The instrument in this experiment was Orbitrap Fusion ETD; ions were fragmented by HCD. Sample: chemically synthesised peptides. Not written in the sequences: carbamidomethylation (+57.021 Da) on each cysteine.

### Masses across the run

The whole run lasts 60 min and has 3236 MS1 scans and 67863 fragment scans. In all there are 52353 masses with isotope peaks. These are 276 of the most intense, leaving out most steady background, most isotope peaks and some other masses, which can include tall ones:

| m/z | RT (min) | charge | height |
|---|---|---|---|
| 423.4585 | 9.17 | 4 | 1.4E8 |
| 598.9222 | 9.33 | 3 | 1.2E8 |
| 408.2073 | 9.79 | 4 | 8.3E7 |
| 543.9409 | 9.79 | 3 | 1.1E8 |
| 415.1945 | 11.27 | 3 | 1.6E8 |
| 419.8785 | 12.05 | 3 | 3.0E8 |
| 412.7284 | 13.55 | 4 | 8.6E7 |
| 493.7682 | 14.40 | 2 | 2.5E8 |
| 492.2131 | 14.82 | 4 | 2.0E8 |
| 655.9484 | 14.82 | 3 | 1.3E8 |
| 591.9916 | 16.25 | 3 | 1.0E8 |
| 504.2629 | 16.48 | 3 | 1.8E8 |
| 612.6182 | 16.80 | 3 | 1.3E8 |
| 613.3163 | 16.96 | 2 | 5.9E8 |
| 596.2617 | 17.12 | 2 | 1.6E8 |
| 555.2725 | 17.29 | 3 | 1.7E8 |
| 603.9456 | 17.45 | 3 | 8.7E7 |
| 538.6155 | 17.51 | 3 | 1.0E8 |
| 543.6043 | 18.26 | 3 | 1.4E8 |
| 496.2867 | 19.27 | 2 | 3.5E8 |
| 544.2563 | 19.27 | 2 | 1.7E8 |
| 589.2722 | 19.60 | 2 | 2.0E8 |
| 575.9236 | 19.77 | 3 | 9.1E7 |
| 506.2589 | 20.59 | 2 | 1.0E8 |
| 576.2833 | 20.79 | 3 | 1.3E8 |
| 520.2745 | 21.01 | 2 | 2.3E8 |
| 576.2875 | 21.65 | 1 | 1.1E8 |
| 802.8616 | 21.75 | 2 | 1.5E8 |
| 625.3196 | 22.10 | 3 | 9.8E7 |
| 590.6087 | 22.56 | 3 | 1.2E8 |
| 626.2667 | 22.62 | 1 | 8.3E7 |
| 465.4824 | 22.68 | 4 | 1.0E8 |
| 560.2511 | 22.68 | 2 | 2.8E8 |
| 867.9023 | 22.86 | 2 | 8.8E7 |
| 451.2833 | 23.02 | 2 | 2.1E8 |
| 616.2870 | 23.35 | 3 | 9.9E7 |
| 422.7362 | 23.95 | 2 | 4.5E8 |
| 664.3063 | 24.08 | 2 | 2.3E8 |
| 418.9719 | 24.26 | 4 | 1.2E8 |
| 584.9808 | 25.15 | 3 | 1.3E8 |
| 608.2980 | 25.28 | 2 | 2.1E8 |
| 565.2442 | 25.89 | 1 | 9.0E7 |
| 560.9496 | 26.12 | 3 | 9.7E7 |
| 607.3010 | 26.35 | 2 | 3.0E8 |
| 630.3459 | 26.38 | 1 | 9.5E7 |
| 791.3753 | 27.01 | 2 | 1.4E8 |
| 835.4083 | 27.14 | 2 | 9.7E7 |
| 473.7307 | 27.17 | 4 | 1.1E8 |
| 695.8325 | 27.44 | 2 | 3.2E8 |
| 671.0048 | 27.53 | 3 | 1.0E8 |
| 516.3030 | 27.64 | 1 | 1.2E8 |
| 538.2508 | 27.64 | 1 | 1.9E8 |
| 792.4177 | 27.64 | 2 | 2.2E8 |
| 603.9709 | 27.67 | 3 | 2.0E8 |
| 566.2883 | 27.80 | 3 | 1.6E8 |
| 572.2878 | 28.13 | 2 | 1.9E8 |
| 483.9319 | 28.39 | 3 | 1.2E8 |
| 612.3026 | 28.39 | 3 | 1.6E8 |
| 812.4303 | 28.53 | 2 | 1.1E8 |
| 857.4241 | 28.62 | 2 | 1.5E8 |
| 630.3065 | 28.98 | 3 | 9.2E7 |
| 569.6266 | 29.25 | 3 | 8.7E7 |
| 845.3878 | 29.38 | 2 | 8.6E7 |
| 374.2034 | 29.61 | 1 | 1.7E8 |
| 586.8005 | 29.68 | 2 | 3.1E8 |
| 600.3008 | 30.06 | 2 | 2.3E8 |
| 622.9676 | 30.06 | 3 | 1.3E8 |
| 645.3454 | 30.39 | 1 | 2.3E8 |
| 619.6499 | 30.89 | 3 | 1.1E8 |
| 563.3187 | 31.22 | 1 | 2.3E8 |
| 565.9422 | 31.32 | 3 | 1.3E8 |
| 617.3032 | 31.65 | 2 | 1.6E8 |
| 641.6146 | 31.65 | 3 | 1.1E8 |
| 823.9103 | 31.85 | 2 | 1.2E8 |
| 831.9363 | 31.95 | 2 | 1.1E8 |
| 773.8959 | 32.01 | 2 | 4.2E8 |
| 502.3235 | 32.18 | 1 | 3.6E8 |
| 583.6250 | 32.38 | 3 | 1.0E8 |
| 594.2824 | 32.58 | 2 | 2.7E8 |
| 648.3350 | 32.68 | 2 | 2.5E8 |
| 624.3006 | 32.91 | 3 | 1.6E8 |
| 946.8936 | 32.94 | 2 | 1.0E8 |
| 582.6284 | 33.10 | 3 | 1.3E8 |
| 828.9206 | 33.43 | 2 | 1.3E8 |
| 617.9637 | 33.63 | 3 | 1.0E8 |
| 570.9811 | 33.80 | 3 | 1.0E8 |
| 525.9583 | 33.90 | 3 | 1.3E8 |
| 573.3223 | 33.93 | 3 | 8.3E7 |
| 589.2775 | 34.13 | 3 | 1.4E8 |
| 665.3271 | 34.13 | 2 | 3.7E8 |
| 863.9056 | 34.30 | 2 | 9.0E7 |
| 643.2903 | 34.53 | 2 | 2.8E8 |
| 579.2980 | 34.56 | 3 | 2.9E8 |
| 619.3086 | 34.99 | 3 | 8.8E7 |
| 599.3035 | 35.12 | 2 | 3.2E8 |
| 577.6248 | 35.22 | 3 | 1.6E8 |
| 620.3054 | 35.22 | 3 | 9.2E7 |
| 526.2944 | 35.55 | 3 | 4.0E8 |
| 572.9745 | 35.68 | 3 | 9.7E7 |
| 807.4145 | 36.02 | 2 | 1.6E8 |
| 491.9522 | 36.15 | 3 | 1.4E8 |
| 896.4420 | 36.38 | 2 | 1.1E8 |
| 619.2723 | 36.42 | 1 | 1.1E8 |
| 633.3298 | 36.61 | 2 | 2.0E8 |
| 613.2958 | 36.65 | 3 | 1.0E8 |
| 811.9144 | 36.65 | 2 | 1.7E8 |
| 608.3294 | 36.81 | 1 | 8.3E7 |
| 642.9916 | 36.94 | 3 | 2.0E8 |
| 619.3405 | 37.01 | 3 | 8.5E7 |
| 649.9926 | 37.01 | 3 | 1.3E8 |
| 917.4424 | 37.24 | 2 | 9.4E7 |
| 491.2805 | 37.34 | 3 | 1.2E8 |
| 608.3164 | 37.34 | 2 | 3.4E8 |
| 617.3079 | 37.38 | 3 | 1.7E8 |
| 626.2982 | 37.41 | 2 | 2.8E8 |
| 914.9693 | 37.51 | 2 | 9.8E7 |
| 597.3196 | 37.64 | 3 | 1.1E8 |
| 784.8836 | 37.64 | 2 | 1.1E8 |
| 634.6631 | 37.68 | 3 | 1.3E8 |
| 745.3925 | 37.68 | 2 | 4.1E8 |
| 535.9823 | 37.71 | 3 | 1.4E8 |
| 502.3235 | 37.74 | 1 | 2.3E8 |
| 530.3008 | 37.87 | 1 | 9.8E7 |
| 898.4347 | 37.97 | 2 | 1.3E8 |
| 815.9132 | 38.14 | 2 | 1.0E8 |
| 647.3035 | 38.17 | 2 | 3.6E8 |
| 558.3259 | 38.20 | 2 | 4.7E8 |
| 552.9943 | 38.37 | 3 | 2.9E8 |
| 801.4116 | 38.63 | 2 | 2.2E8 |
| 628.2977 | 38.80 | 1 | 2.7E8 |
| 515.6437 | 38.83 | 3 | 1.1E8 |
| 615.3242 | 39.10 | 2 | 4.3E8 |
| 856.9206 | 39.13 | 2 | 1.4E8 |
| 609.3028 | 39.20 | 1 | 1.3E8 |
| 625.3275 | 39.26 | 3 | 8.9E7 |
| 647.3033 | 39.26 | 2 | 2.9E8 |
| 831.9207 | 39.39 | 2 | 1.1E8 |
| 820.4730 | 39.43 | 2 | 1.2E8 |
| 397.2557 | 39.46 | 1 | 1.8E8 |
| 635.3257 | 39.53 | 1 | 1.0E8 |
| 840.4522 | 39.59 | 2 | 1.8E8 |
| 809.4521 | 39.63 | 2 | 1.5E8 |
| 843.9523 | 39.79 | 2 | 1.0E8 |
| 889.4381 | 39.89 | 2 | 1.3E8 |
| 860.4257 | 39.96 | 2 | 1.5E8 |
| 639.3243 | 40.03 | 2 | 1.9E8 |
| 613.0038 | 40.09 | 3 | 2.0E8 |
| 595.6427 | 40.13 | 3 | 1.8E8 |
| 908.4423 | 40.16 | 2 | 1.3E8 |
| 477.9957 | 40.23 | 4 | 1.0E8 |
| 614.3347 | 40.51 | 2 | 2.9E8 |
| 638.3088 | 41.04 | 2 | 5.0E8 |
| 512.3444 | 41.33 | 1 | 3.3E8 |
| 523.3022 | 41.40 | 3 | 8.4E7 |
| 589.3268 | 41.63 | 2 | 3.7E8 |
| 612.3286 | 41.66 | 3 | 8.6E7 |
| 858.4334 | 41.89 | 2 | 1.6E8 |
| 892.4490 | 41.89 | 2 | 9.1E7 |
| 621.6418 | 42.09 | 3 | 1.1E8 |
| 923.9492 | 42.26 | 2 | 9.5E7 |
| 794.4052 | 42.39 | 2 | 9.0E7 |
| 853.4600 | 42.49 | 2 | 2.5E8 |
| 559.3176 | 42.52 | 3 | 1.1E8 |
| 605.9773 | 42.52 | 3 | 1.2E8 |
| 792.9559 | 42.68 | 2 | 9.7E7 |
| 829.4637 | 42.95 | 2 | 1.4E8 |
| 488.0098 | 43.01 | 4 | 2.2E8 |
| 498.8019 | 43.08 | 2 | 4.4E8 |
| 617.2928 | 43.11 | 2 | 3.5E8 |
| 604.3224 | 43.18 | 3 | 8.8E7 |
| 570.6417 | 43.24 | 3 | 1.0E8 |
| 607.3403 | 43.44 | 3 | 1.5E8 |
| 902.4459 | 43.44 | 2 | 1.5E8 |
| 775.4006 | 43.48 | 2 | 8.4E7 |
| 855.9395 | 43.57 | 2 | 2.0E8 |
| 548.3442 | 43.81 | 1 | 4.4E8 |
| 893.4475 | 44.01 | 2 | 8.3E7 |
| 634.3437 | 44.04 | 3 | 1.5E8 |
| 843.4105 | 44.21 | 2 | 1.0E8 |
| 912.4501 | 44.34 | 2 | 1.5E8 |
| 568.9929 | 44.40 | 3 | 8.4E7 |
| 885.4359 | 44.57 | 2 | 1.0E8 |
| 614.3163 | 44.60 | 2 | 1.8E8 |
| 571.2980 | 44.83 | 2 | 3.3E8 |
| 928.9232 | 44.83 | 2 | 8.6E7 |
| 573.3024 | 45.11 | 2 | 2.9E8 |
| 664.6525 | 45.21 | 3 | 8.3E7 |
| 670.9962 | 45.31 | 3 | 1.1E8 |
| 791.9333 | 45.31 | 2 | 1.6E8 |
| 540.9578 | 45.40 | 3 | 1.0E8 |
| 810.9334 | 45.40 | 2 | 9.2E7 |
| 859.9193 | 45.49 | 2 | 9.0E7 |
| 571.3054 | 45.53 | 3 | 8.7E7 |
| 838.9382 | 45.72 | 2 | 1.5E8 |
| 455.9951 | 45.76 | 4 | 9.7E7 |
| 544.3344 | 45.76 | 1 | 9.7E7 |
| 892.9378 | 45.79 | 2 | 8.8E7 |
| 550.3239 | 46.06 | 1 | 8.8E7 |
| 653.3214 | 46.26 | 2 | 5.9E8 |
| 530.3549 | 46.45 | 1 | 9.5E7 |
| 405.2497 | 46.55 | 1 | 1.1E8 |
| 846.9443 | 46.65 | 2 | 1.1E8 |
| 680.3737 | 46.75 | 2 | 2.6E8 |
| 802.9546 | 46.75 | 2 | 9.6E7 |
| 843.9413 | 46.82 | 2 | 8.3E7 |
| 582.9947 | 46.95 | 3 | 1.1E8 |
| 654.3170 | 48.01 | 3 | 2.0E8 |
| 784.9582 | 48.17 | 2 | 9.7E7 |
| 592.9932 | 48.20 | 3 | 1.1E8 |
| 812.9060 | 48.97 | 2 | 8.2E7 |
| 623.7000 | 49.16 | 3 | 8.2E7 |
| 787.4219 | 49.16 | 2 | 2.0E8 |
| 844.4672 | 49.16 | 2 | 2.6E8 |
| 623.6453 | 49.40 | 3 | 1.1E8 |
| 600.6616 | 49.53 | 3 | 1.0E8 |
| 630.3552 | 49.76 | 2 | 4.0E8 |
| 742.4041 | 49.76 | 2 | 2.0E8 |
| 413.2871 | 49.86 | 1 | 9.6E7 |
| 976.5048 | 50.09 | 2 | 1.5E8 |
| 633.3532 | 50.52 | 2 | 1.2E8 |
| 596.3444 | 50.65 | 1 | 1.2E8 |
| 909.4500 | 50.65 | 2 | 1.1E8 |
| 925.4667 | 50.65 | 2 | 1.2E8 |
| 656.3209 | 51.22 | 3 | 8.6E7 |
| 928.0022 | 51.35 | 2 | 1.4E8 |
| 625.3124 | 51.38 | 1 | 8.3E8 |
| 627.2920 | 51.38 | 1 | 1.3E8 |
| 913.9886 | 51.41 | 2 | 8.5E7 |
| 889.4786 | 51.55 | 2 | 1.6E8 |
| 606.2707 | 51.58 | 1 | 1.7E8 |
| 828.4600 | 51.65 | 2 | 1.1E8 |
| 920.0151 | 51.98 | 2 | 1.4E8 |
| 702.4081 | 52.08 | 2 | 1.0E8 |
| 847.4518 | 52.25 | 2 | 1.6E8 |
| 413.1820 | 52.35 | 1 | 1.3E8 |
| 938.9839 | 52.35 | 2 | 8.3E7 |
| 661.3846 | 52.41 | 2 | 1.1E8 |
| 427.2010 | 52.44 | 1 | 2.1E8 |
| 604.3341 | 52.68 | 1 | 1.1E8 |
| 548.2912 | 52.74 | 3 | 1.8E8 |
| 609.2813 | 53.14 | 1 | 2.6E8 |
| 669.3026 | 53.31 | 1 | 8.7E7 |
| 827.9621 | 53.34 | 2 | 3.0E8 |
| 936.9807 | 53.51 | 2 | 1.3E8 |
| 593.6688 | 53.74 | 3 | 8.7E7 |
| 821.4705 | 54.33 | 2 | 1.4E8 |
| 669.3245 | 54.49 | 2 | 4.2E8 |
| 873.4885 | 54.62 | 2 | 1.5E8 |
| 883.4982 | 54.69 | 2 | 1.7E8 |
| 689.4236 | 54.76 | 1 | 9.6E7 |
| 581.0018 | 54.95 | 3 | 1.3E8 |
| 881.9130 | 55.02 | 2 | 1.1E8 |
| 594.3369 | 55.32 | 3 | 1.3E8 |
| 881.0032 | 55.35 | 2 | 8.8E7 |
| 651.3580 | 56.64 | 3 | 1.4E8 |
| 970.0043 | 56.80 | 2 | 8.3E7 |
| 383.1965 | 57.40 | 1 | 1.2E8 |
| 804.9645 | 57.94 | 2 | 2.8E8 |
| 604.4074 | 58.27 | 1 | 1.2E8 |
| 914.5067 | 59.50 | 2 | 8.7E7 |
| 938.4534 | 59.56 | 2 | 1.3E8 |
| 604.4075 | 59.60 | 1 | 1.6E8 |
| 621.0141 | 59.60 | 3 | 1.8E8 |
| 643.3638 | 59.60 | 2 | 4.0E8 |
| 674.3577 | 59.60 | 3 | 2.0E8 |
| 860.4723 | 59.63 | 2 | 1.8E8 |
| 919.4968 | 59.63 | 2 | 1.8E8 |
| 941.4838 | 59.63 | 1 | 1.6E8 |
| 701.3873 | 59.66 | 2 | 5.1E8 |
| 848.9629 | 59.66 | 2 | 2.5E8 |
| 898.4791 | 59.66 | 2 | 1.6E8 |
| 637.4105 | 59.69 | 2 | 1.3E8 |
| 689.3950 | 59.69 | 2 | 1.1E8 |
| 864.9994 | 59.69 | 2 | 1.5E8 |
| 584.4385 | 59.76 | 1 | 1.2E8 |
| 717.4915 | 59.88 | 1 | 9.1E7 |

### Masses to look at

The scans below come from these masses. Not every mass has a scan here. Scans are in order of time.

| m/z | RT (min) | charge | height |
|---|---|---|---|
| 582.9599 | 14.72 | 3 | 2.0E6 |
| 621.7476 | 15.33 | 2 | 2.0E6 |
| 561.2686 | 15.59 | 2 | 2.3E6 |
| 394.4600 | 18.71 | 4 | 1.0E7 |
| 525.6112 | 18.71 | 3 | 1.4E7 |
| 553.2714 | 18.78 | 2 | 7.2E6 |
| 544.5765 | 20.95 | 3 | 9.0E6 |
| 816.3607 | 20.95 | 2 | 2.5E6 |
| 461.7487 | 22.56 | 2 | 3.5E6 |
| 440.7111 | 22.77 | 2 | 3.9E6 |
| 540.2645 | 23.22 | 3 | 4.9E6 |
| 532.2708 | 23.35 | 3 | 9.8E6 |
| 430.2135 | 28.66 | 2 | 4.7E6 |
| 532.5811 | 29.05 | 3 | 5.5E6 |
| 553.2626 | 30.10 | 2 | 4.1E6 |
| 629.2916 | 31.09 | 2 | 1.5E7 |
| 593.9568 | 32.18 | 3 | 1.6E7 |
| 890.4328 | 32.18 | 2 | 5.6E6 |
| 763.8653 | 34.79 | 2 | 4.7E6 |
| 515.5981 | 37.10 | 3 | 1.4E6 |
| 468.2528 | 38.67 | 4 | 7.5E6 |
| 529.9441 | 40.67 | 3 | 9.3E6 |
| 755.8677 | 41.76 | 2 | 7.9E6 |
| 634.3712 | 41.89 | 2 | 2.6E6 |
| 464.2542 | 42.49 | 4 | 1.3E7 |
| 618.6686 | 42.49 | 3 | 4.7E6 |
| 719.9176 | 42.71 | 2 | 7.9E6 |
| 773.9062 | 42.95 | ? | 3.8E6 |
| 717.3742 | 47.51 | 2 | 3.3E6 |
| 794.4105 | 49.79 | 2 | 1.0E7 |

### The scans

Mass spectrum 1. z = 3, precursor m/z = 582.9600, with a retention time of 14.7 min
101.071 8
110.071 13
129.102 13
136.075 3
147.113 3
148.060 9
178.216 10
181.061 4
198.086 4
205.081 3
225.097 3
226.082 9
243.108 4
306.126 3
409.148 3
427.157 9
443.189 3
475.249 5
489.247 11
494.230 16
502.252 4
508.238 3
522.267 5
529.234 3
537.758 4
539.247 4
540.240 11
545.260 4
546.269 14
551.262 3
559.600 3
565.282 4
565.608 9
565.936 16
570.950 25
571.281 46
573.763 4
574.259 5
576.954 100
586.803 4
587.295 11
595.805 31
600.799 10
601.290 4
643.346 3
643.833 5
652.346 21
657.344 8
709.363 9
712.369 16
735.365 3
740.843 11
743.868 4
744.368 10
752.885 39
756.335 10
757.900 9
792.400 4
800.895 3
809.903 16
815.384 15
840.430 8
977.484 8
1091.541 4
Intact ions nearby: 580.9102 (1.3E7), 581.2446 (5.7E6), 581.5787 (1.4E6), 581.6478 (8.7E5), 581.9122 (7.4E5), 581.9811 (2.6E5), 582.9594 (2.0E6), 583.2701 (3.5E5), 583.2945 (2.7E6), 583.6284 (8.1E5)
Assignment: QNSNLVNHQRIHTGE 99%
Explained peaks:
576.954	precursor-H2O³⁺
752.885	y13²⁺
595.805	y10²⁺
652.346	y11²⁺
712.369	y6
809.903	y14²⁺
546.269	y9²⁺
110.071	H immonium
540.240	b5-NH3
489.247	y8²⁺
587.295	b10-H2O²⁺
744.368	y13-NH3²⁺
226.082	b2-NH3
709.363	y12²⁺
427.157	b4-NH3
148.060	y1
840.430	y7
101.071	a1
977.484	y8
643.833	b11-H2O²⁺
502.252	y13³⁺
539.247	b5-H2O
243.108	b2
743.868	y13-H2O²⁺
586.803	y10-H2O²⁺
537.758	y9-NH3²⁺
1091.541	y9
306.126	y3
800.895	y14-H2O²⁺
443.189	y4
205.081	y2
643.346	y11-H2O²⁺
225.097	b2-H2O

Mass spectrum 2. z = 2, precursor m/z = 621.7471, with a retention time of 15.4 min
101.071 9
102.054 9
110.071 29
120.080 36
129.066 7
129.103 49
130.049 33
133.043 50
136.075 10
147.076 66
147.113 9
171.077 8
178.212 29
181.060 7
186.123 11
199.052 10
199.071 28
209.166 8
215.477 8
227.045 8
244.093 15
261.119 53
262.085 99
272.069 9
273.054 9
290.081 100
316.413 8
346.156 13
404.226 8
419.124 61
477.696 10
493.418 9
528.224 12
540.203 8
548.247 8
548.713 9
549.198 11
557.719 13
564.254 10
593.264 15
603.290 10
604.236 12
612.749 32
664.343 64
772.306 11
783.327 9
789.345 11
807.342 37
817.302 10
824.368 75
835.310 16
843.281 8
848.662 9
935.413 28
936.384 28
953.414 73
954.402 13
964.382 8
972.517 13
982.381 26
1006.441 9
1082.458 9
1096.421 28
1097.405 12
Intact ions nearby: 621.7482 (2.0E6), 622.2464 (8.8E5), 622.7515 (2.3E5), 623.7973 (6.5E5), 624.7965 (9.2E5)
Assignment: CEECGKAFNQ 99%
Explained peaks:
290.081	b2
262.085	a2
824.368	y7
953.414	y8
147.076	y1
664.343	y6
419.124	b3
261.119	y2
133.043	a1
807.342	y7-NH3
120.080	F immonium
130.049	y1-NH3
936.384	y8-NH3
935.413	y8-H2O
1096.421	b9
982.381	b8
835.310	b7
244.093	y2-NH3
346.156	int CGK
954.402	y8 iso1
186.123	int GK
817.302	b7-H2O
272.069	b2-H2O
102.054	E immonium
1082.458	y9
101.071	Q immonium
548.713	b9²⁺
404.226	int GKAF
540.203	b9-NH3²⁺
129.066	y1-H2O

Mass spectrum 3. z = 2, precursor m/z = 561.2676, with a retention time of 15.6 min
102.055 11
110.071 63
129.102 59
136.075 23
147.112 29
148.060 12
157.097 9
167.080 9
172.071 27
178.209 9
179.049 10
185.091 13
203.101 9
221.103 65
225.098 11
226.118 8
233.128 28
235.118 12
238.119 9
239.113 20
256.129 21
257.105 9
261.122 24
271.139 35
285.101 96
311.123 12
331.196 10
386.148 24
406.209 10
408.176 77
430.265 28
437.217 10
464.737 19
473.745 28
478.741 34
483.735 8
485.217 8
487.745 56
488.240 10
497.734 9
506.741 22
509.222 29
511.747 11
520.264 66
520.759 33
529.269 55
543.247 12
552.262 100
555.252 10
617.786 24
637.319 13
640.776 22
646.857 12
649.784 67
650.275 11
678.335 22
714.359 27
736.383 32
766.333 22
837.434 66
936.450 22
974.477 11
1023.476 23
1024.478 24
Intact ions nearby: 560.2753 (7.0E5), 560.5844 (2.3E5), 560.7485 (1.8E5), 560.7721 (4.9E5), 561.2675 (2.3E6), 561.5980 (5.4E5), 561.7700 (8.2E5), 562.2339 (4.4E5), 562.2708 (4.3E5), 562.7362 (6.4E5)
Assignment: M(+15.99)HTVKTPYE 99%
Explained peaks:
552.262	precursor-H2O²⁺
285.101	b2
408.176	y3
837.434	y7
221.103	b2-CH4SO
110.071	H immonium
487.745	b8²⁺
529.269	precursor-CH4SO²⁺
478.741	b8-H2O²⁺
736.383	y6
509.222	y4
430.265	int TVKT
233.128	int PY-CO
714.359	b6
386.148	b3
261.122	int PY
136.075	Y immonium
239.113	int HT
637.319	y5
148.060	y1
311.123	y2
102.055	E immonium
974.477	b8
406.209	b7²⁺
488.240	b8²⁺ iso1
257.105	a2
485.217	b4

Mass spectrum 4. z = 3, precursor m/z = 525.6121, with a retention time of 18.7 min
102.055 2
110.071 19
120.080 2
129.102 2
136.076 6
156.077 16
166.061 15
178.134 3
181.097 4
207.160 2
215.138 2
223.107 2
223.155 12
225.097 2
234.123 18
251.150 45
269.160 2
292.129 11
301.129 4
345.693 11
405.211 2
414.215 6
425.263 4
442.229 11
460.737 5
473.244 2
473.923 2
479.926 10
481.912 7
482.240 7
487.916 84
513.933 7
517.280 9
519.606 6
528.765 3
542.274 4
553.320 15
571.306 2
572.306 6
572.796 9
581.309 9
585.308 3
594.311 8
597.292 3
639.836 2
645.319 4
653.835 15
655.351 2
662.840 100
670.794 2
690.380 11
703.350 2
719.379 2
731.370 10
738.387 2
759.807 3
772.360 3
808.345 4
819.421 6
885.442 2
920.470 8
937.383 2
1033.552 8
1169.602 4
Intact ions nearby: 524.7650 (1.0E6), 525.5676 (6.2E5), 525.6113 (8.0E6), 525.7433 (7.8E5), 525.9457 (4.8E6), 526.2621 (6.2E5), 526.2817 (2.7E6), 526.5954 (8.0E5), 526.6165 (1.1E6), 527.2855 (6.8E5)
Assignment: LHYQLTEHQRIH 99%
Explained peaks:
662.840	y10²⁺
487.916	y11³⁺
251.150	b2
110.071	H immonium
156.077	y1
653.835	b10²⁺
553.320	y4
223.155	a2
345.693	y5²⁺
292.129	int YQ
442.229	y10³⁺
690.380	y5
731.370	y11²⁺
517.280	y8²⁺
572.796	y9-NH3²⁺
581.309	y9²⁺
1033.552	y8
920.470	y7
414.215	b3
819.421	y6
136.076	Y immonium
519.606	precursor-H2O³⁺
572.306	y9-H2O²⁺
460.737	y7²⁺
645.319	b10-NH3²⁺
542.274	b4
425.263	y3
301.129	int HY
655.351	b5
215.138	int LT
738.387	b6-H2O
102.055	E immonium
885.442	b7
269.160	y2
405.211	int YQL

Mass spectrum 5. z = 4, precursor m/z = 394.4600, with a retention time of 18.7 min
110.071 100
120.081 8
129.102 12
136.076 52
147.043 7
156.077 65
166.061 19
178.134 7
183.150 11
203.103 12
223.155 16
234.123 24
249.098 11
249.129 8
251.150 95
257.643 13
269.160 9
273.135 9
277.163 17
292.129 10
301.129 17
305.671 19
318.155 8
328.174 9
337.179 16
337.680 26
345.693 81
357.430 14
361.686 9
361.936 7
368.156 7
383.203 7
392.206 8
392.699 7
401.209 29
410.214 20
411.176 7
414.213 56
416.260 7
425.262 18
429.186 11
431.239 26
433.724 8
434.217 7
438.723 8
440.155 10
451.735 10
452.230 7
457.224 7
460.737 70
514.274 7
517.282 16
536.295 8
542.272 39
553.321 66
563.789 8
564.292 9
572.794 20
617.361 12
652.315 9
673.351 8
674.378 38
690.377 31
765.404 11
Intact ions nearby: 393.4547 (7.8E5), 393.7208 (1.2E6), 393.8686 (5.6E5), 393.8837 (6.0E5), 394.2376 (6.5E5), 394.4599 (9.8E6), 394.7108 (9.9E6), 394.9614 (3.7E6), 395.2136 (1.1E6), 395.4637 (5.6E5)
Same neutral mass as scan 4, in a different charge state and at about the same time. Shared peaks include scan 4's y1, y2, y3, y4, y5, y5²⁺, y7²⁺ and y8²⁺.
Assignment: LHYQLTEHQRIH 99%
Explained peaks:
110.071	H immonium
251.150	b2
345.693	y5²⁺
460.737	y7²⁺
553.321	y4
156.077	y1
414.213	b3
136.076	Y immonium
542.272	b4
690.377	y5
401.209	y6-H2O²⁺
410.214	y6²⁺
572.794	y9-NH3²⁺
425.262	y3
277.163	y4²⁺
301.129	int HY
337.179	y5-NH3²⁺
517.282	y8²⁺
223.155	a2
429.186	int HYQ
292.129	int YQ
451.735	y7-H2O²⁺
273.135	int HY-CO
269.160	y2
536.295	y4-NH3
673.351	y5-NH3
434.217	b7-H2O²⁺
514.274	a4
452.230	y7-H2O²⁺ iso1
368.156	int TEH

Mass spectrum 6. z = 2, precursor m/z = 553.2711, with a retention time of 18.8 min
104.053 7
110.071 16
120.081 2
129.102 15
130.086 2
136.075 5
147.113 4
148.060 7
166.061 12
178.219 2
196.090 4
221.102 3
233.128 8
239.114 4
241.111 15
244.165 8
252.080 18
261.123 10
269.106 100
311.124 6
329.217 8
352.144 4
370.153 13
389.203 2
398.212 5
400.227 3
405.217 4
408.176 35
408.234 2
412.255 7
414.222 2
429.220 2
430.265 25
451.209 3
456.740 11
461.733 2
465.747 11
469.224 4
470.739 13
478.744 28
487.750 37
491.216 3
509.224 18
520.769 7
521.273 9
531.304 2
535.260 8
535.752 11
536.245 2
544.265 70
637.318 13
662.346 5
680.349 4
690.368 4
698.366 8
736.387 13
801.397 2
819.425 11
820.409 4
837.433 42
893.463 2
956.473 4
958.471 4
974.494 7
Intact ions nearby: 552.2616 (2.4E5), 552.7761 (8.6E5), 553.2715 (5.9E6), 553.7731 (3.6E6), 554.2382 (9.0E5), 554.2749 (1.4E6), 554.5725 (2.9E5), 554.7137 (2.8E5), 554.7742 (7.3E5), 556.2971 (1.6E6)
Compared with scan 3, this peptide measures about 15.99 Da lighter. Recurring here: that scan's y1, y2, y3, y4, y5, y6 and y7. Moved by the same mass, divided by the ion's charge: scan 3's b2 to 269.106, b3 to 370.153, b4 to 469.224, b6 to 698.366, b7²⁺ to 398.212.
Assignment: MHTVKTPYE 99%
Explained peaks:
269.106	b2
544.265	precursor-H2O²⁺
837.433	y7
487.750	y8²⁺
408.176	y3
478.744	y8-H2O²⁺
430.265	int TVKT
509.224	y4
110.071	H immonium
241.111	a2
470.739	b8-H2O²⁺
736.387	y6
370.153	b3
637.318	y5
819.425	y7-H2O
261.123	int PY
698.366	b6
329.217	int TVK
233.128	int PY-CO
148.060	y1
974.494	y8
104.053	M immonium
311.124	y2
136.075	Y immonium
398.212	b7²⁺
680.349	b6-H2O
352.144	b3-H2O
239.114	int HT
820.409	y7-NH3
469.224	b4
956.473	y8-H2O
221.102	int HT-H2O
491.216	y4-H2O
451.209	b4-H2O
389.203	b7-H2O²⁺

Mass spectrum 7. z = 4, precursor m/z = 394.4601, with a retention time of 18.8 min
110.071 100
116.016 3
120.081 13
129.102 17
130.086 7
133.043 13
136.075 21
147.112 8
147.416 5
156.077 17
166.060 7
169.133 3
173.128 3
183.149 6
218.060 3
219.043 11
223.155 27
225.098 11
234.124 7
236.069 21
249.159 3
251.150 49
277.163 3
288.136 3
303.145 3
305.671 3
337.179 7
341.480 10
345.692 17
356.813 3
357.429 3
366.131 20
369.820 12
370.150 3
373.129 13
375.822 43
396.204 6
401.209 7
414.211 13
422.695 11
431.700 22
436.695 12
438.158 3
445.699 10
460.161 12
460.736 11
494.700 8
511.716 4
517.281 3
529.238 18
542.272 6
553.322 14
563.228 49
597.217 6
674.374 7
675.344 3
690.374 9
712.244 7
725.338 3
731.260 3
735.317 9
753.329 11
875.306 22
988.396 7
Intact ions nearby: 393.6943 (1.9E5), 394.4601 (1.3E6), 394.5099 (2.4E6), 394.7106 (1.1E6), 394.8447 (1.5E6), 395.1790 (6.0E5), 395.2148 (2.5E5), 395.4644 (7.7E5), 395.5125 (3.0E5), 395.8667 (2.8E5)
The same precursor as scan 5 and at about the same time. The peaks in common include that scan's b4, y1, y4, y4²⁺, y5, y5²⁺, y7²⁺ and y8²⁺.
Assignment: LHYQLTEHQRIH 99%
Explained peaks:
110.071	H immonium
251.150	b2
223.155	a2
136.075	Y immonium
345.692	y5²⁺
156.077	y1
553.322	y4
414.211	b3
460.736	y7²⁺
690.374	y5
337.179	y5-NH3²⁺
401.209	y6-H2O²⁺
396.204	b3-H2O
542.272	b4
277.163	y4²⁺
517.281	y8²⁺

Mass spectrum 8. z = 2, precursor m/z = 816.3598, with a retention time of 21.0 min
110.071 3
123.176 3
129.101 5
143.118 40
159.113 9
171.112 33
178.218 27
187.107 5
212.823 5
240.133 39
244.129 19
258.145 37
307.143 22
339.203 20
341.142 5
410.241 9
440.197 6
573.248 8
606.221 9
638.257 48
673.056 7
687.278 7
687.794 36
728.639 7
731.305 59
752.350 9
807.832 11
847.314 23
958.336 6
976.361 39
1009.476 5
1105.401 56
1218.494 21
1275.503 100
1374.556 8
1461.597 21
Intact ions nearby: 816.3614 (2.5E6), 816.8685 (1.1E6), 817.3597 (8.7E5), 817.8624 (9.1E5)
Assignment: AVSVGLEECNHECK 99%
Explained peaks:
1275.503	y10
731.305	y12²⁺
1105.401	y8
638.257	y10²⁺
143.118	a2
976.361	y7
240.133	b3-H2O
258.145	b3
687.794	y11²⁺
171.112	b2
847.314	y6
307.143	y2
1218.494	y9
1461.597	y12
339.203	b4-H2O
244.129	int SVG
807.832	precursor-NH3²⁺
159.113	int VS-CO
1374.556	y11
573.248	y4
687.278	y5
958.336	y7-H2O
129.101	y1-H2O
187.107	int VS
110.071	H immonium

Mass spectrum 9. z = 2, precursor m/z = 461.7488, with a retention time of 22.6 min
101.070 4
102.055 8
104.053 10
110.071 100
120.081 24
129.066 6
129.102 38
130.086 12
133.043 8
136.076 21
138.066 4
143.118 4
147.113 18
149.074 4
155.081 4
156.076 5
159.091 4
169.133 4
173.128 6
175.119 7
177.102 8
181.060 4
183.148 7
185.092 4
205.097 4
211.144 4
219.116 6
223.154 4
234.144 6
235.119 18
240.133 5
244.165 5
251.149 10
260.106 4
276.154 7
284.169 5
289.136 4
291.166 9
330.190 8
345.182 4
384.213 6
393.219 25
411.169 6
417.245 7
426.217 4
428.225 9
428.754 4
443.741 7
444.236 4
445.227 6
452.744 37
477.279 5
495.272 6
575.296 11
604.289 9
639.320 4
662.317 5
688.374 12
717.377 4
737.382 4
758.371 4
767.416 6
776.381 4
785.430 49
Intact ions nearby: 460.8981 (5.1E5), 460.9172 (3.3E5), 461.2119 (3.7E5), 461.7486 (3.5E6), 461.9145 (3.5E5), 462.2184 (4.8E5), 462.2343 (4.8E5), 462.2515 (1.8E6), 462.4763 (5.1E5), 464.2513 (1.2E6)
Assignment: HPLFHGSK 99%
Explained peaks:
110.071	H immonium
785.430	y7
129.102	y1-H2O
452.744	precursor-H2O²⁺
393.219	y7²⁺
120.081	F immonium
147.113	y1
235.119	b2
130.086	y1-NH3
688.374	y6
575.296	y5
291.166	y3
428.225	y4
330.190	b3-H2O
183.148	int PL-CO
495.272	b4
767.416	y7-H2O
234.144	y2
384.213	y7-H2O²⁺
211.144	int PL
639.320	int PLFHGS
345.182	b6²⁺
758.371	b7-H2O
776.381	b7

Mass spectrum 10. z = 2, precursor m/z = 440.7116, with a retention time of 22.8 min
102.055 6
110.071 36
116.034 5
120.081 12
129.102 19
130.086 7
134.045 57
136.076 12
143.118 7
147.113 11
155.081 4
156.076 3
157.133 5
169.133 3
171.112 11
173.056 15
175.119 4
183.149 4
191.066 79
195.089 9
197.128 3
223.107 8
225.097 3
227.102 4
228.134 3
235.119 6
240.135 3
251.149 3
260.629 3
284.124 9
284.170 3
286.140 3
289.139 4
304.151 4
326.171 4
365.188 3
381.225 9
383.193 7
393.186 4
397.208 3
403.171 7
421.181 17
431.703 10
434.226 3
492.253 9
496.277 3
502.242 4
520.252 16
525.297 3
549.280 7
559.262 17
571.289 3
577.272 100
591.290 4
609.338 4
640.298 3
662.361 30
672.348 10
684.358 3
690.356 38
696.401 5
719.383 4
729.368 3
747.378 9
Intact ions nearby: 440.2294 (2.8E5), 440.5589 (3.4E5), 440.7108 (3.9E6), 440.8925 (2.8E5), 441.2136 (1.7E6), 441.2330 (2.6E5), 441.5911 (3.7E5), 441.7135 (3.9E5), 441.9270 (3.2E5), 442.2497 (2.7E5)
Assignment: HGPEVGLGD 99%
Explained peaks:
577.272	b6
191.066	y2
134.045	y1
690.356	b7
110.071	H immonium
662.361	a7
559.262	b6-H2O
421.181	b4
520.252	b5
173.056	y2-H2O
171.112	int GL
672.348	b7-H2O
431.703	precursor-H2O²⁺
492.253	a5
195.089	b2
747.378	b8
284.124	int GPE
383.193	int GPEV
549.280	a6
143.118	int GL-CO
403.171	b4-H2O
102.055	E immonium
116.034	y1-H2O
155.081	int GP
289.139	b6²⁺
393.186	a4
502.242	b5-H2O
304.151	y3
227.102	int PE
326.171	int PEV
719.383	a8
365.188	b8-H2O²⁺
228.134	int GLG
260.629	b5²⁺
729.368	b8-H2O
496.277	int PEVGL
286.140	y3-H2O

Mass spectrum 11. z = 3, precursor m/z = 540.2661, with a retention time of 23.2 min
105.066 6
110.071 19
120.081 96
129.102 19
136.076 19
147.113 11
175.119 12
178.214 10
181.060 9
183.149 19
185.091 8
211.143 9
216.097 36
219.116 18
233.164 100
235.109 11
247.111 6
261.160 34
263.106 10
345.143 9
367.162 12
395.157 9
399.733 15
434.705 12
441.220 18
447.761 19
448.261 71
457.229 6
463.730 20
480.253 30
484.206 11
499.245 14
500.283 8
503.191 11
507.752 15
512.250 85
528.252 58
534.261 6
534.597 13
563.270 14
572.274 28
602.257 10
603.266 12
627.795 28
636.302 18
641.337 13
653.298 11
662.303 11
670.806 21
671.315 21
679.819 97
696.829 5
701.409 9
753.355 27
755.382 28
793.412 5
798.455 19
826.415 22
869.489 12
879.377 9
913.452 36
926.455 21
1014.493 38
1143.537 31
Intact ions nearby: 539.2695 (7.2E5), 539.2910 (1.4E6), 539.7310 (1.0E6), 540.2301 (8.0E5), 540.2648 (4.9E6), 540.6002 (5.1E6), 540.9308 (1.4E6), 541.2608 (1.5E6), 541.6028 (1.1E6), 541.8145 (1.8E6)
Assignment: LFSQETSANISHER 99%
Explained peaks:
233.164	a2
679.819	y12²⁺
120.081	F immonium
528.252	y4
1014.493	y9
216.097	int SQ
913.452	y8
261.160	b2
1143.537	y10
572.274	y10²⁺
627.795	y11-NH3²⁺
755.382	y6
753.355	y13²⁺
826.415	y7
110.071	H immonium
636.302	y11²⁺
441.220	y3
507.752	y9²⁺
563.270	y10-H2O²⁺
641.337	y5
175.119	y1
235.109	int FS
345.143	int SQE
457.229	y8²⁺
534.261	precursor-H2O³⁺

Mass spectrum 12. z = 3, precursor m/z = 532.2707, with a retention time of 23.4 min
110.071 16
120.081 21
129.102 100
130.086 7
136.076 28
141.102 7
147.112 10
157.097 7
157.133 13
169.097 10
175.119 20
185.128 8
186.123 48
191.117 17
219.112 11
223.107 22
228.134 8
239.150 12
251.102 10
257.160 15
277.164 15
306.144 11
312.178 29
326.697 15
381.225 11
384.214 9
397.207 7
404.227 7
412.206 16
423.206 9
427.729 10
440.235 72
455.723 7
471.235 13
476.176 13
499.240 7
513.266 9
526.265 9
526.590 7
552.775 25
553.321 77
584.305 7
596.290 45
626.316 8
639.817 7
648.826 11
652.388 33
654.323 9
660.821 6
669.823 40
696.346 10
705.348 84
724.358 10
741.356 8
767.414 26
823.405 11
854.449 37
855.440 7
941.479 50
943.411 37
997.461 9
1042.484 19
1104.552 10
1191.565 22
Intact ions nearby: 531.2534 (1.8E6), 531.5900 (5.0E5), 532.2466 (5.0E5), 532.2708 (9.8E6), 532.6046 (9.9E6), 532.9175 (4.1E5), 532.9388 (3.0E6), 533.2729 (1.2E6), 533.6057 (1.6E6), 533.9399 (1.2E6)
Assignment: GKAFSYSSDVIQHR 99%
Explained peaks:
705.348	y12²⁺
553.321	y4
440.235	y3
941.479	y8
186.123	b2
596.290	y10²⁺
669.823	y11²⁺
854.449	y7
943.411	b9
652.388	y5
312.178	y2
136.076	Y immonium
767.414	y6
552.775	y9²⁺
223.107	int SY-CO
1191.565	y10
120.081	b3-H2O²⁺
175.119	y1
1042.484	b10
191.117	int AF-CO
110.071	H immonium
277.164	y4²⁺
257.160	b3
326.697	y5²⁺
239.150	b3-H2O
306.144	int AFS
219.112	int AF
169.097	b2-NH3
427.729	y7²⁺
1104.552	y9
251.102	int SY
423.206	y3-NH3
513.266	y13³⁺
384.214	y6²⁺
526.265	precursor-H2O³⁺
654.323	b6
741.356	b7
526.590	precursor-NH3³⁺
855.440	y7 iso1
404.227	b4
660.821	y11-H2O²⁺

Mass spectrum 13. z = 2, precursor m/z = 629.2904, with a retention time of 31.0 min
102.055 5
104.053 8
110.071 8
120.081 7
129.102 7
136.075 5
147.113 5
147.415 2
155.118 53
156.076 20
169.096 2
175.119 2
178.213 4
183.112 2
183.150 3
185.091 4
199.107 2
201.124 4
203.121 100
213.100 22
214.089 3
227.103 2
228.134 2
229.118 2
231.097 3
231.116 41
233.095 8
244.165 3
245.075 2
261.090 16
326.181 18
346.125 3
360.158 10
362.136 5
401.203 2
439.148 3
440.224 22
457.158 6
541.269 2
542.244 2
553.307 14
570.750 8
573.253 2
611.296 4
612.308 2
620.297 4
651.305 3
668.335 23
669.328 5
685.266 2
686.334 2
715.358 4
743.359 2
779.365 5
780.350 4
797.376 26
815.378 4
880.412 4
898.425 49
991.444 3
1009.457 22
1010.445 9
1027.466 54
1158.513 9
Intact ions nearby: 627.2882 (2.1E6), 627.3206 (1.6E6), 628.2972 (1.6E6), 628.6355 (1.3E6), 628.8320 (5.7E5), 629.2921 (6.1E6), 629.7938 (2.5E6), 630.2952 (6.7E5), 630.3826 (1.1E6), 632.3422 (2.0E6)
Assignment: VMETEDLNLGH 99%
Explained peaks:
203.121	a2
1027.466	y9
898.425	y8
231.116	b2
797.376	y7
668.335	y6
1009.457	y9-H2O
440.224	y4
213.100	y2
156.076	y1
326.181	y3
261.090	int ME
553.307	y5
360.158	b3
1010.445	y9-NH3
1158.513	y10
570.750	y10-H2O²⁺
110.071	H immonium
104.053	M immonium
233.095	int ME-CO
102.055	E immonium
779.365	y7-H2O
669.328	y6 iso1
362.136	int MET
780.350	y7-NH3
201.124	int DL-CO
880.412	y8-H2O
346.125	int TED
231.097	int ET
651.305	y6-NH3
228.134	int LN
229.118	int DL
245.075	int ED

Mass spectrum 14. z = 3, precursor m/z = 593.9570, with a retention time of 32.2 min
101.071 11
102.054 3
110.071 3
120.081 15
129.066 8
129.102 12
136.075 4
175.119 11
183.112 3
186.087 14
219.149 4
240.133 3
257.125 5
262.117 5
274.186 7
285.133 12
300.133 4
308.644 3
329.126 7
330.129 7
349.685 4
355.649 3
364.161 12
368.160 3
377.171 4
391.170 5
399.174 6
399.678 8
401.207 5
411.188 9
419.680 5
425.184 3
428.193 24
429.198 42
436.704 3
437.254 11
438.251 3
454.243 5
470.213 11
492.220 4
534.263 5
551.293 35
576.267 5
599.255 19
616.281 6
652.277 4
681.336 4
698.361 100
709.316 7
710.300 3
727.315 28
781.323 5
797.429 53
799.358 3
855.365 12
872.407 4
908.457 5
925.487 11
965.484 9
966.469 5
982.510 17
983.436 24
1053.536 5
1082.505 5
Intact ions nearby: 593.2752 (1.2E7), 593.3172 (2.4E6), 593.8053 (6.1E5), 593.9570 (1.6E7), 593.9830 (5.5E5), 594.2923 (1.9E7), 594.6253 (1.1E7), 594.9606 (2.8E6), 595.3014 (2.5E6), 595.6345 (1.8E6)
Assignment: FHNAEQAGQVFNYVR 99%
Explained peaks:
698.361	y5
797.429	y6
551.293	y4
727.315	b6
428.193	b8²⁺
983.436	b9
599.255	b5
982.510	y8
120.081	F immonium
186.087	int NA
285.133	b2
855.365	b8
364.161	b6²⁺
925.487	y7
470.213	b4
175.119	y1
101.071	Q immonium
437.254	y3
965.484	y8-NH3
399.678	b7²⁺
129.066	int AG
274.186	y2
399.174	b3
534.263	y4-NH3
262.117	int FN
1082.505	b10
908.457	y7-NH3
1053.536	y9
257.125	int QAG
781.323	b7-NH3
391.170	b7-NH3²⁺
419.680	b8-NH3²⁺
681.336	y5-NH3
349.685	y5²⁺
300.133	b5²⁺
492.220	b9²⁺
136.075	Y immonium
102.054	E immonium
110.071	H immonium
425.184	int FNY
355.649	b6-NH3²⁺
438.251	y3 iso1

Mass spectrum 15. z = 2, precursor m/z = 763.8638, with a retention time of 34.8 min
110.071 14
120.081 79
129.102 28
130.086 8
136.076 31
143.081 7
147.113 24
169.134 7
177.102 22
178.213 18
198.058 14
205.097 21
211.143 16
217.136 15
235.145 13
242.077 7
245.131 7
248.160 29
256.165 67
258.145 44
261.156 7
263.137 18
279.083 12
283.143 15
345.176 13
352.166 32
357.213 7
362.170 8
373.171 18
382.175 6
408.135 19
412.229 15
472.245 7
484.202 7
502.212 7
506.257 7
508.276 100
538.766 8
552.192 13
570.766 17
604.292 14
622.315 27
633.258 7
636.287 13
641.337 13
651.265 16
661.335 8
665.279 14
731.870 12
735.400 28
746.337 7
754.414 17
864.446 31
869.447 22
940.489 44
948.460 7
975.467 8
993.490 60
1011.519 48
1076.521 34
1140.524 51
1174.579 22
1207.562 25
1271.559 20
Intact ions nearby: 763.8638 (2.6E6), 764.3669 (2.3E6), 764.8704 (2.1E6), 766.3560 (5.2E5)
Assignment: AALMM(+15.99)EELNPYTK 99%
Explained peaks:
508.276	y4
256.165	b3
993.490	y8
1140.524	y9
1076.521	y9-CH4SO
864.446	y7
136.076	Y immonium
248.160	y2
735.400	y6
129.102	y1-H2O
622.315	y5
1207.562	y10-CH4SO
147.113	y1
1271.559	y10
570.766	y9²⁺
604.292	y10-CH4SO²⁺
636.287	y10²⁺
731.870	precursor-CH4SO²⁺
130.086	y1-NH3
538.766	y9-CH4SO²⁺
362.170	int PYT
143.081	b2

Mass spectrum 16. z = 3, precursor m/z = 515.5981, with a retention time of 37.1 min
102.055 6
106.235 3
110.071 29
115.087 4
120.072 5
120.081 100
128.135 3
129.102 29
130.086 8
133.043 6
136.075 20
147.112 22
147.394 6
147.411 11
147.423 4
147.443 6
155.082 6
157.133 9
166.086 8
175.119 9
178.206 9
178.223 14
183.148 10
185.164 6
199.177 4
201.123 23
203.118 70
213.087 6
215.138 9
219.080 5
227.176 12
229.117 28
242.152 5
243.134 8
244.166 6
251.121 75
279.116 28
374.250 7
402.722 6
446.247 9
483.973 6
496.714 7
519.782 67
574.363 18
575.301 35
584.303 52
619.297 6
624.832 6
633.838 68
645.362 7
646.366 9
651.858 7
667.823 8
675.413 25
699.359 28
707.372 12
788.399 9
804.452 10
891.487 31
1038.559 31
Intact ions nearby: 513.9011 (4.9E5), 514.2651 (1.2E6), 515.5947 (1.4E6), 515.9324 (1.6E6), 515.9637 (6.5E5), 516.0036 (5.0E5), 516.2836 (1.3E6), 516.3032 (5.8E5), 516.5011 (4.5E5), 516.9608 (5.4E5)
Assignment: FMVEFSETSLKAR 99%
Explained peaks:
120.081	F immonium
251.121	a2
633.838	y11²⁺
519.782	y9²⁺
584.303	y10²⁺
575.301	y10-H2O²⁺
891.487	y8
1038.559	y9
279.116	b2
229.117	int VE
699.359	y12²⁺
675.413	y6
201.123	int SL
574.363	y5
804.452	y7
175.119	y1
446.247	y8²⁺
374.250	y3
102.055	E immonium
624.832	y11-H2O²⁺

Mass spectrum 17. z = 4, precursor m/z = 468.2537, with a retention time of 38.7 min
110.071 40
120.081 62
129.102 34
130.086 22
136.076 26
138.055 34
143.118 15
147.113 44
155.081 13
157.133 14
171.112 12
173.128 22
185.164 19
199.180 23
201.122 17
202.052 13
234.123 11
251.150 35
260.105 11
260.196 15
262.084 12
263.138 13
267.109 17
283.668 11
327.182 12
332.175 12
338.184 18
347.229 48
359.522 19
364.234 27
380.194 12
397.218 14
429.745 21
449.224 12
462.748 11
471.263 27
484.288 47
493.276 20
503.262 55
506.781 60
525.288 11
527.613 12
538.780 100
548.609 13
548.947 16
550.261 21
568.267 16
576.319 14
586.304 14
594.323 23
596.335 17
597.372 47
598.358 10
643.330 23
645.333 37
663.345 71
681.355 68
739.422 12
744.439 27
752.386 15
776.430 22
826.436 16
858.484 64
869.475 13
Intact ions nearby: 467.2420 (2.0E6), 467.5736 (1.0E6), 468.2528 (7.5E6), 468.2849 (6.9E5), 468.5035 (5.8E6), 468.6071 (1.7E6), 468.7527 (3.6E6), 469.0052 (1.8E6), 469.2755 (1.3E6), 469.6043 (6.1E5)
Assignment: IIHETSLAM(+15.99)NFLHSIK 99%
Explained peaks:
538.780	y9²⁺
663.345	b6-H2O
681.355	b6
858.484	y7
120.081	F immonium
506.781	y9-CH4SO²⁺
503.262	y8²⁺
347.229	y3
597.372	y5
484.288	y4
147.113	y1
110.071	H immonium
251.150	int IH
129.102	y1-H2O
744.439	y6
364.234	b3
471.263	y8-CH4SO²⁺
594.323	b5
199.180	a2
173.128	int SL-CO
130.086	y1-NH3
776.430	b7-H2O
429.745	y7²⁺
493.276	b4
359.522	y9³⁺
338.184	int LHS
267.109	int HE
201.122	int SL
548.947	y14³⁺ iso1
260.196	y2
397.218	y10³⁺
586.304	y15³⁺
576.319	b5-H2O
548.609	y14³⁺
262.084	int M(+15.99)N
380.194	int IHE
332.175	b6-H2O²⁺

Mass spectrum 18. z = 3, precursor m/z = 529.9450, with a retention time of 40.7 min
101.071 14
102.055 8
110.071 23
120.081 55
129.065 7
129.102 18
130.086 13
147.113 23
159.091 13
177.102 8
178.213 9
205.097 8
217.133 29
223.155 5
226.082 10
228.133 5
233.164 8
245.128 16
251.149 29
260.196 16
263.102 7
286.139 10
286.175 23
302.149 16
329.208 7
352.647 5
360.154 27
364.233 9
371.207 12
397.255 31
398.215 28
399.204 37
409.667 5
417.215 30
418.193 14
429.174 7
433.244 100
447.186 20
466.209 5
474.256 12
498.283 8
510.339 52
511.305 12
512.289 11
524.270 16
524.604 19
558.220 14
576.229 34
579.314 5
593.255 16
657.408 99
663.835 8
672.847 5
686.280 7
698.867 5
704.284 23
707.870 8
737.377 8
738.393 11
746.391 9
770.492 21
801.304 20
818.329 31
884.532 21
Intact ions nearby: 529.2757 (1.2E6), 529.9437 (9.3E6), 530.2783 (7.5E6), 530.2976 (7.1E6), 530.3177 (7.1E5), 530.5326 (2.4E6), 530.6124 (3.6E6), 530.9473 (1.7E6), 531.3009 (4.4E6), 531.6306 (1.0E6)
Assignment: PFDSEQNLFLHIK 99%
Explained peaks:
657.408	y5
120.081	F immonium
510.339	y4
576.229	b5
818.329	b7
397.255	y3
217.133	a2
251.149	int LH
398.215	int FLH
360.154	b3
147.113	y1
704.284	b6
110.071	H immonium
884.532	y7
770.492	y6
801.304	b7-NH3
447.186	b4
524.604	precursor-NH3³⁺ iso1
129.102	y1-H2O
260.196	y2
245.128	b2
524.270	precursor-NH3³⁺
558.220	b5-H2O
101.071	Q immonium
130.086	y1-NH3
511.305	int LFLH
364.233	int LHI
737.377	y12-NH3²⁺
498.283	y8-NH3²⁺
663.835	y11-NH3²⁺
102.055	E immonium
329.208	y5²⁺
429.174	b4-H2O
686.280	b6-H2O
263.102	int FD
223.155	int LH-CO
228.133	int NL

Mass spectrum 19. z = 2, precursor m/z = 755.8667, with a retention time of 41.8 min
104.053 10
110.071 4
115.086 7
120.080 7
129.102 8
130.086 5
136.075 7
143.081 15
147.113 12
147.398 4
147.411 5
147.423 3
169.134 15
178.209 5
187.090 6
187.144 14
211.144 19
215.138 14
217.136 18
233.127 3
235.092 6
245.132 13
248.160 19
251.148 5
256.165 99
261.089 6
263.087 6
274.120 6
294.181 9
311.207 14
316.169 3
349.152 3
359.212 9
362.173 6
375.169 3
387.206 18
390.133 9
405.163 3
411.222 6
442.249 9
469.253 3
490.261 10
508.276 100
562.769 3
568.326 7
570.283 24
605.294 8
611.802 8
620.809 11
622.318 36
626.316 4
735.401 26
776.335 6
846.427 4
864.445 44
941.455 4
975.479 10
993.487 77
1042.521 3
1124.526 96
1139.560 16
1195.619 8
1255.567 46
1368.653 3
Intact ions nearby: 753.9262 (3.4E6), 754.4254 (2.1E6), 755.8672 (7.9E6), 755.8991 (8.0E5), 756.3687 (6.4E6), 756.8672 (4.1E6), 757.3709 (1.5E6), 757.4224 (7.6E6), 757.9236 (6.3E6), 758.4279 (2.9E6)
Compared with scan 15, this peptide measures about 15.99 Da lighter. Shared peaks include that scan's b3, y1, y2, y4, y5, y6, y7 and y8. Moved by the same mass, divided by the ion's charge: that scan's y9 to 1124.526, y9²⁺ to 562.769, y10 to 1255.567.
Assignment: AALMMEELNPYTK 99%
Explained peaks:
508.276	y4
256.165	b3
1124.526	y9
993.487	y8
1255.567	y10
864.445	y7
622.318	y5
735.401	y6
248.160	y2
387.206	b4
217.136	int LM-CO
143.081	b2
245.132	int LM
147.113	y1
490.261	y4-H2O
104.053	M immonium
975.479	y8-H2O
359.212	a4
390.133	int MEE
605.294	y5-NH3
129.102	y1-H2O
115.086	a2
136.075	Y immonium
411.222	y3
776.335	b7
362.173	int PYT
261.089	int ME
263.087	int MM
235.092	int MM-CO
130.086	y1-NH3
846.427	y7-H2O
316.169	int ALM
375.169	int NPY
1368.653	y11
562.769	y9²⁺

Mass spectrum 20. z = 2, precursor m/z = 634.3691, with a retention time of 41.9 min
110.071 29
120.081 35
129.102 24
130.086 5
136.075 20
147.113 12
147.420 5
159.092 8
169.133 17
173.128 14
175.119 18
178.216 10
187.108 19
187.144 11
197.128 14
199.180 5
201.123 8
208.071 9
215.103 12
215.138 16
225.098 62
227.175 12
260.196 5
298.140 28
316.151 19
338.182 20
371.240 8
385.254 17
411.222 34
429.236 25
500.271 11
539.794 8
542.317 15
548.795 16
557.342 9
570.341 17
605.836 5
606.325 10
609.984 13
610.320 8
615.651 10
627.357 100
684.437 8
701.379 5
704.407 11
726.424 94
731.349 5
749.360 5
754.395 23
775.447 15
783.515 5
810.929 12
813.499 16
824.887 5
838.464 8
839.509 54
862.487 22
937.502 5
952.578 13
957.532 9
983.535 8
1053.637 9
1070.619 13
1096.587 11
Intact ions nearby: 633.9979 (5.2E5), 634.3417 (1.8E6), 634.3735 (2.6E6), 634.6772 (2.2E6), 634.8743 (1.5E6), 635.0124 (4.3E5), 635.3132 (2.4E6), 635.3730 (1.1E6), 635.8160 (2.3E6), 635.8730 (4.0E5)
Assignment: DVTLLVGGQPLR 90%
Explained peaks:
627.357	y6
726.424	y7
839.509	y8
411.222	b4-H2O
298.140	b3-H2O
429.236	b4
316.151	b3
187.108	a2
175.119	y1
385.254	y3
570.341	y5
215.138	int TL
542.317	b5
197.128	int TL-H2O
173.128	int VT-CO
215.103	b2
227.175	int LL
187.144	int TL-CO
1053.637	y10
610.320	y6-NH3
201.123	int VT
199.180	int LL-CO

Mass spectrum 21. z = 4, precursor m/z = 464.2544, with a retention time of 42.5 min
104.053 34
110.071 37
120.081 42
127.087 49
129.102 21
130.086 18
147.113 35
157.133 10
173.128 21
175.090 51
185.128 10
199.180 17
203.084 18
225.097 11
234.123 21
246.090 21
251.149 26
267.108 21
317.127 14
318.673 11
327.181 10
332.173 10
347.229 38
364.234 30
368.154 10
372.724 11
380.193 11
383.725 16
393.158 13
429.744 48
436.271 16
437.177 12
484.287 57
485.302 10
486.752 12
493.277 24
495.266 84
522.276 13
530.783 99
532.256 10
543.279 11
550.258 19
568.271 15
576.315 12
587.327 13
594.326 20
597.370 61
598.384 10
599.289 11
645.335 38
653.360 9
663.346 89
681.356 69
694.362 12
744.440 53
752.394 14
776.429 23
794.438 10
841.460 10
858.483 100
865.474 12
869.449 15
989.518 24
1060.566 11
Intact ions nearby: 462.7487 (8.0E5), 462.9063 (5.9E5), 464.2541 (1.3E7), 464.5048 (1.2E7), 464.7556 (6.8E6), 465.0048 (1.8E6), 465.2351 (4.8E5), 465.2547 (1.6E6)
Relative to scan 17, the neutral mass is about 16.00 Da lighter. Shared peaks include scan 17's b6, y1, y3, y4, y5, y6, y7 and y7²⁺. Shifted by that mass, divided by the ion's charge: scan 17's y8²⁺ to 495.266, y9²⁺ to 530.783, y14³⁺ to 543.279.
Assignment: IIHETSLAMNFLHSIK 99%
Explained peaks:
858.483	y7
530.783	y9²⁺
663.346	b6-H2O
495.266	y8²⁺
681.356	b6
597.370	y5
484.287	y4
744.440	y6
175.090	int AM-CO
429.744	y7²⁺
120.081	F immonium
347.229	y3
110.071	H immonium
147.113	y1
104.053	M immonium
364.234	b3
251.149	int IH
989.518	y8
493.277	b4
776.429	b7-H2O
267.108	int HE
129.102	y1-H2O
246.090	int MN
594.326	b5
203.084	int AM
130.086	y1-NH3
199.180	a2
317.127	int AMN
587.327	y10²⁺
393.158	int MNF
522.276	y9-NH3²⁺
576.315	b5-H2O
865.474	b8
486.752	y8-NH3²⁺
1060.566	y9
372.724	y6²⁺
380.193	int IHE
543.279	y14³⁺
225.097	int HS
157.133	int LA-CO
794.438	b7
841.460	y7-NH3
185.128	int LA
598.384	y5 iso1
332.173	b6-H2O²⁺
368.154	int HET
653.360	a6

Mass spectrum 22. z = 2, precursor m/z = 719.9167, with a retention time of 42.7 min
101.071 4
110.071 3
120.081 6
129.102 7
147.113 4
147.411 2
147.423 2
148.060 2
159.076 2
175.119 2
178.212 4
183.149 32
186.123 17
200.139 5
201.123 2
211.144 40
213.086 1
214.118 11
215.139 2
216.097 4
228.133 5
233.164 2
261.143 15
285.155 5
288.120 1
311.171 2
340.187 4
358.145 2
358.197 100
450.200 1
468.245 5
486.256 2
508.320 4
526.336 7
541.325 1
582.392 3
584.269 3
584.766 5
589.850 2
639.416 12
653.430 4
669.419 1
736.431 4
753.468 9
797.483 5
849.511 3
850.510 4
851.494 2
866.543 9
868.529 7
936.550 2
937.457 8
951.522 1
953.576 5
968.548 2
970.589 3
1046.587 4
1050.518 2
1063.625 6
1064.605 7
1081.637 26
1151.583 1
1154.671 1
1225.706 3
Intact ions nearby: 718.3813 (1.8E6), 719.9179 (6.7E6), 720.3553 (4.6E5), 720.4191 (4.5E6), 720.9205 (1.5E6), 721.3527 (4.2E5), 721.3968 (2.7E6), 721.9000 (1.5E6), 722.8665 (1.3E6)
Assignment: NVAKLLNISQPLE 99%
Explained peaks:
358.197	y3
211.144	int PL
183.149	int PL-CO
1081.637	b10
186.123	a2
261.143	y2
639.416	b6
214.118	b2
753.468	b7
866.543	b8
526.336	b5
1064.605	b10-NH3
1063.625	b10-H2O
200.139	int AK
953.576	b9
228.133	int LN
468.245	y4-H2O
285.155	b3
216.097	int SQ
736.431	b7-NH3
340.187	y3-H2O
508.320	b5-H2O
101.071	Q immonium
849.511	b8-NH3
1225.706	y11
486.256	y4
201.123	int IS
148.060	y1
589.850	b11²⁺
936.550	b9-NH3
541.325	b10²⁺
1154.671	y10

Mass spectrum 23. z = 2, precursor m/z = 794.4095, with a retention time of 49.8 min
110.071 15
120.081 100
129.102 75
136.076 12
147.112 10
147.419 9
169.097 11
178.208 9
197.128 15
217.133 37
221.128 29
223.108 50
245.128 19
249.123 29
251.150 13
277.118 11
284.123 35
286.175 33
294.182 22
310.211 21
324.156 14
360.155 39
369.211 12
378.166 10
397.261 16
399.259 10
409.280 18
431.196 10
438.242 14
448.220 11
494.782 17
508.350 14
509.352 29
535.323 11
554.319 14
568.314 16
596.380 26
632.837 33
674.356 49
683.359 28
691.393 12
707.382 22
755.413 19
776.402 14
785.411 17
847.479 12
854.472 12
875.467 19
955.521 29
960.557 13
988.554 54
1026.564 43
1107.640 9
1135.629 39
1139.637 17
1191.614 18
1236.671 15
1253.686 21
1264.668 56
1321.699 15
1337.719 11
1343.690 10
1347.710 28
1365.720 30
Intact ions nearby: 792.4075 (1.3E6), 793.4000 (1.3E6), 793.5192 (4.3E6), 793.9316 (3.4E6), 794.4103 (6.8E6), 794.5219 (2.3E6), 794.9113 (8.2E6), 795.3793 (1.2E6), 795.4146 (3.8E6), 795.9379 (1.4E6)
The same neutral mass as scan 18, in a different charge state, but 9 min later. The peaks in common include scan 18's b2, b3 and y1.
Assignment: PFDSEQNLFLHIK 55%
Explained peaks:
120.081	F immonium
129.102	y1-H2O
360.155	b3
217.133	a2
245.128	b2
785.411	precursor-H2O²⁺
110.071	H immonium
147.112	y1
1343.690	y11

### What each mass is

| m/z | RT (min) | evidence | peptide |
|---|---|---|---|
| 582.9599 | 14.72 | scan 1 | QNSNLVNHQRIHTGE |
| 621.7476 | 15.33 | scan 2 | CEECGKAFNQ |
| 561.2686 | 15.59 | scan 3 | M(+15.99)HTVKTPYE |
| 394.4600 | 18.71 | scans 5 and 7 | LHYQLTEHQRIH |
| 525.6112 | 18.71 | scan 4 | LHYQLTEHQRIH |
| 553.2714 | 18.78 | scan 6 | MHTVKTPYE |
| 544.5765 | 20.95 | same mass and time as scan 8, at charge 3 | AVSVGLEECNHECK |
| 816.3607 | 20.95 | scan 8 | AVSVGLEECNHECK |
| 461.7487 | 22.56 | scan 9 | HPLFHGSK |
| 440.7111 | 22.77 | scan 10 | HGPEVGLGD |
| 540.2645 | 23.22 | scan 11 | LFSQETSANISHER |
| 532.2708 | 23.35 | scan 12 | GKAFSYSSDVIQHR |
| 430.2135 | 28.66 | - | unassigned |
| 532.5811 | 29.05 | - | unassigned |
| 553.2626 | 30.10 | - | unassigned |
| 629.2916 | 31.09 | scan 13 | VMETEDLNLGH |
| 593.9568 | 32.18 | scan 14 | FHNAEQAGQVFNYVR |
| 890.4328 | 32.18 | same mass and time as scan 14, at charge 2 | FHNAEQAGQVFNYVR |
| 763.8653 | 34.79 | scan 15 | AALMM(+15.99)EELNPYTK |
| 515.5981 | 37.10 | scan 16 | FMVEFSETSLKAR |
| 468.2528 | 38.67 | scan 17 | IIHETSLAM(+15.99)NFLHSIK |
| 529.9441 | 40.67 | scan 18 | PFDSEQNLFLHIK |
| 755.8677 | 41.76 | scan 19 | AALMMEELNPYTK |
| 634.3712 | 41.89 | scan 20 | DVTLLVGGQPLR |
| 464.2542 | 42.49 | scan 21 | IIHETSLAMNFLHSIK |
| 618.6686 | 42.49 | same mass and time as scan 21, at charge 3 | IIHETSLAMNFLHSIK |
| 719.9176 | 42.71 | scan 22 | NVAKLLNISQPLE |
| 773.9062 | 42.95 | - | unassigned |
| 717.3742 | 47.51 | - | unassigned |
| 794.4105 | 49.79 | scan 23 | PFDSEQNLFLHIK (uncertain) |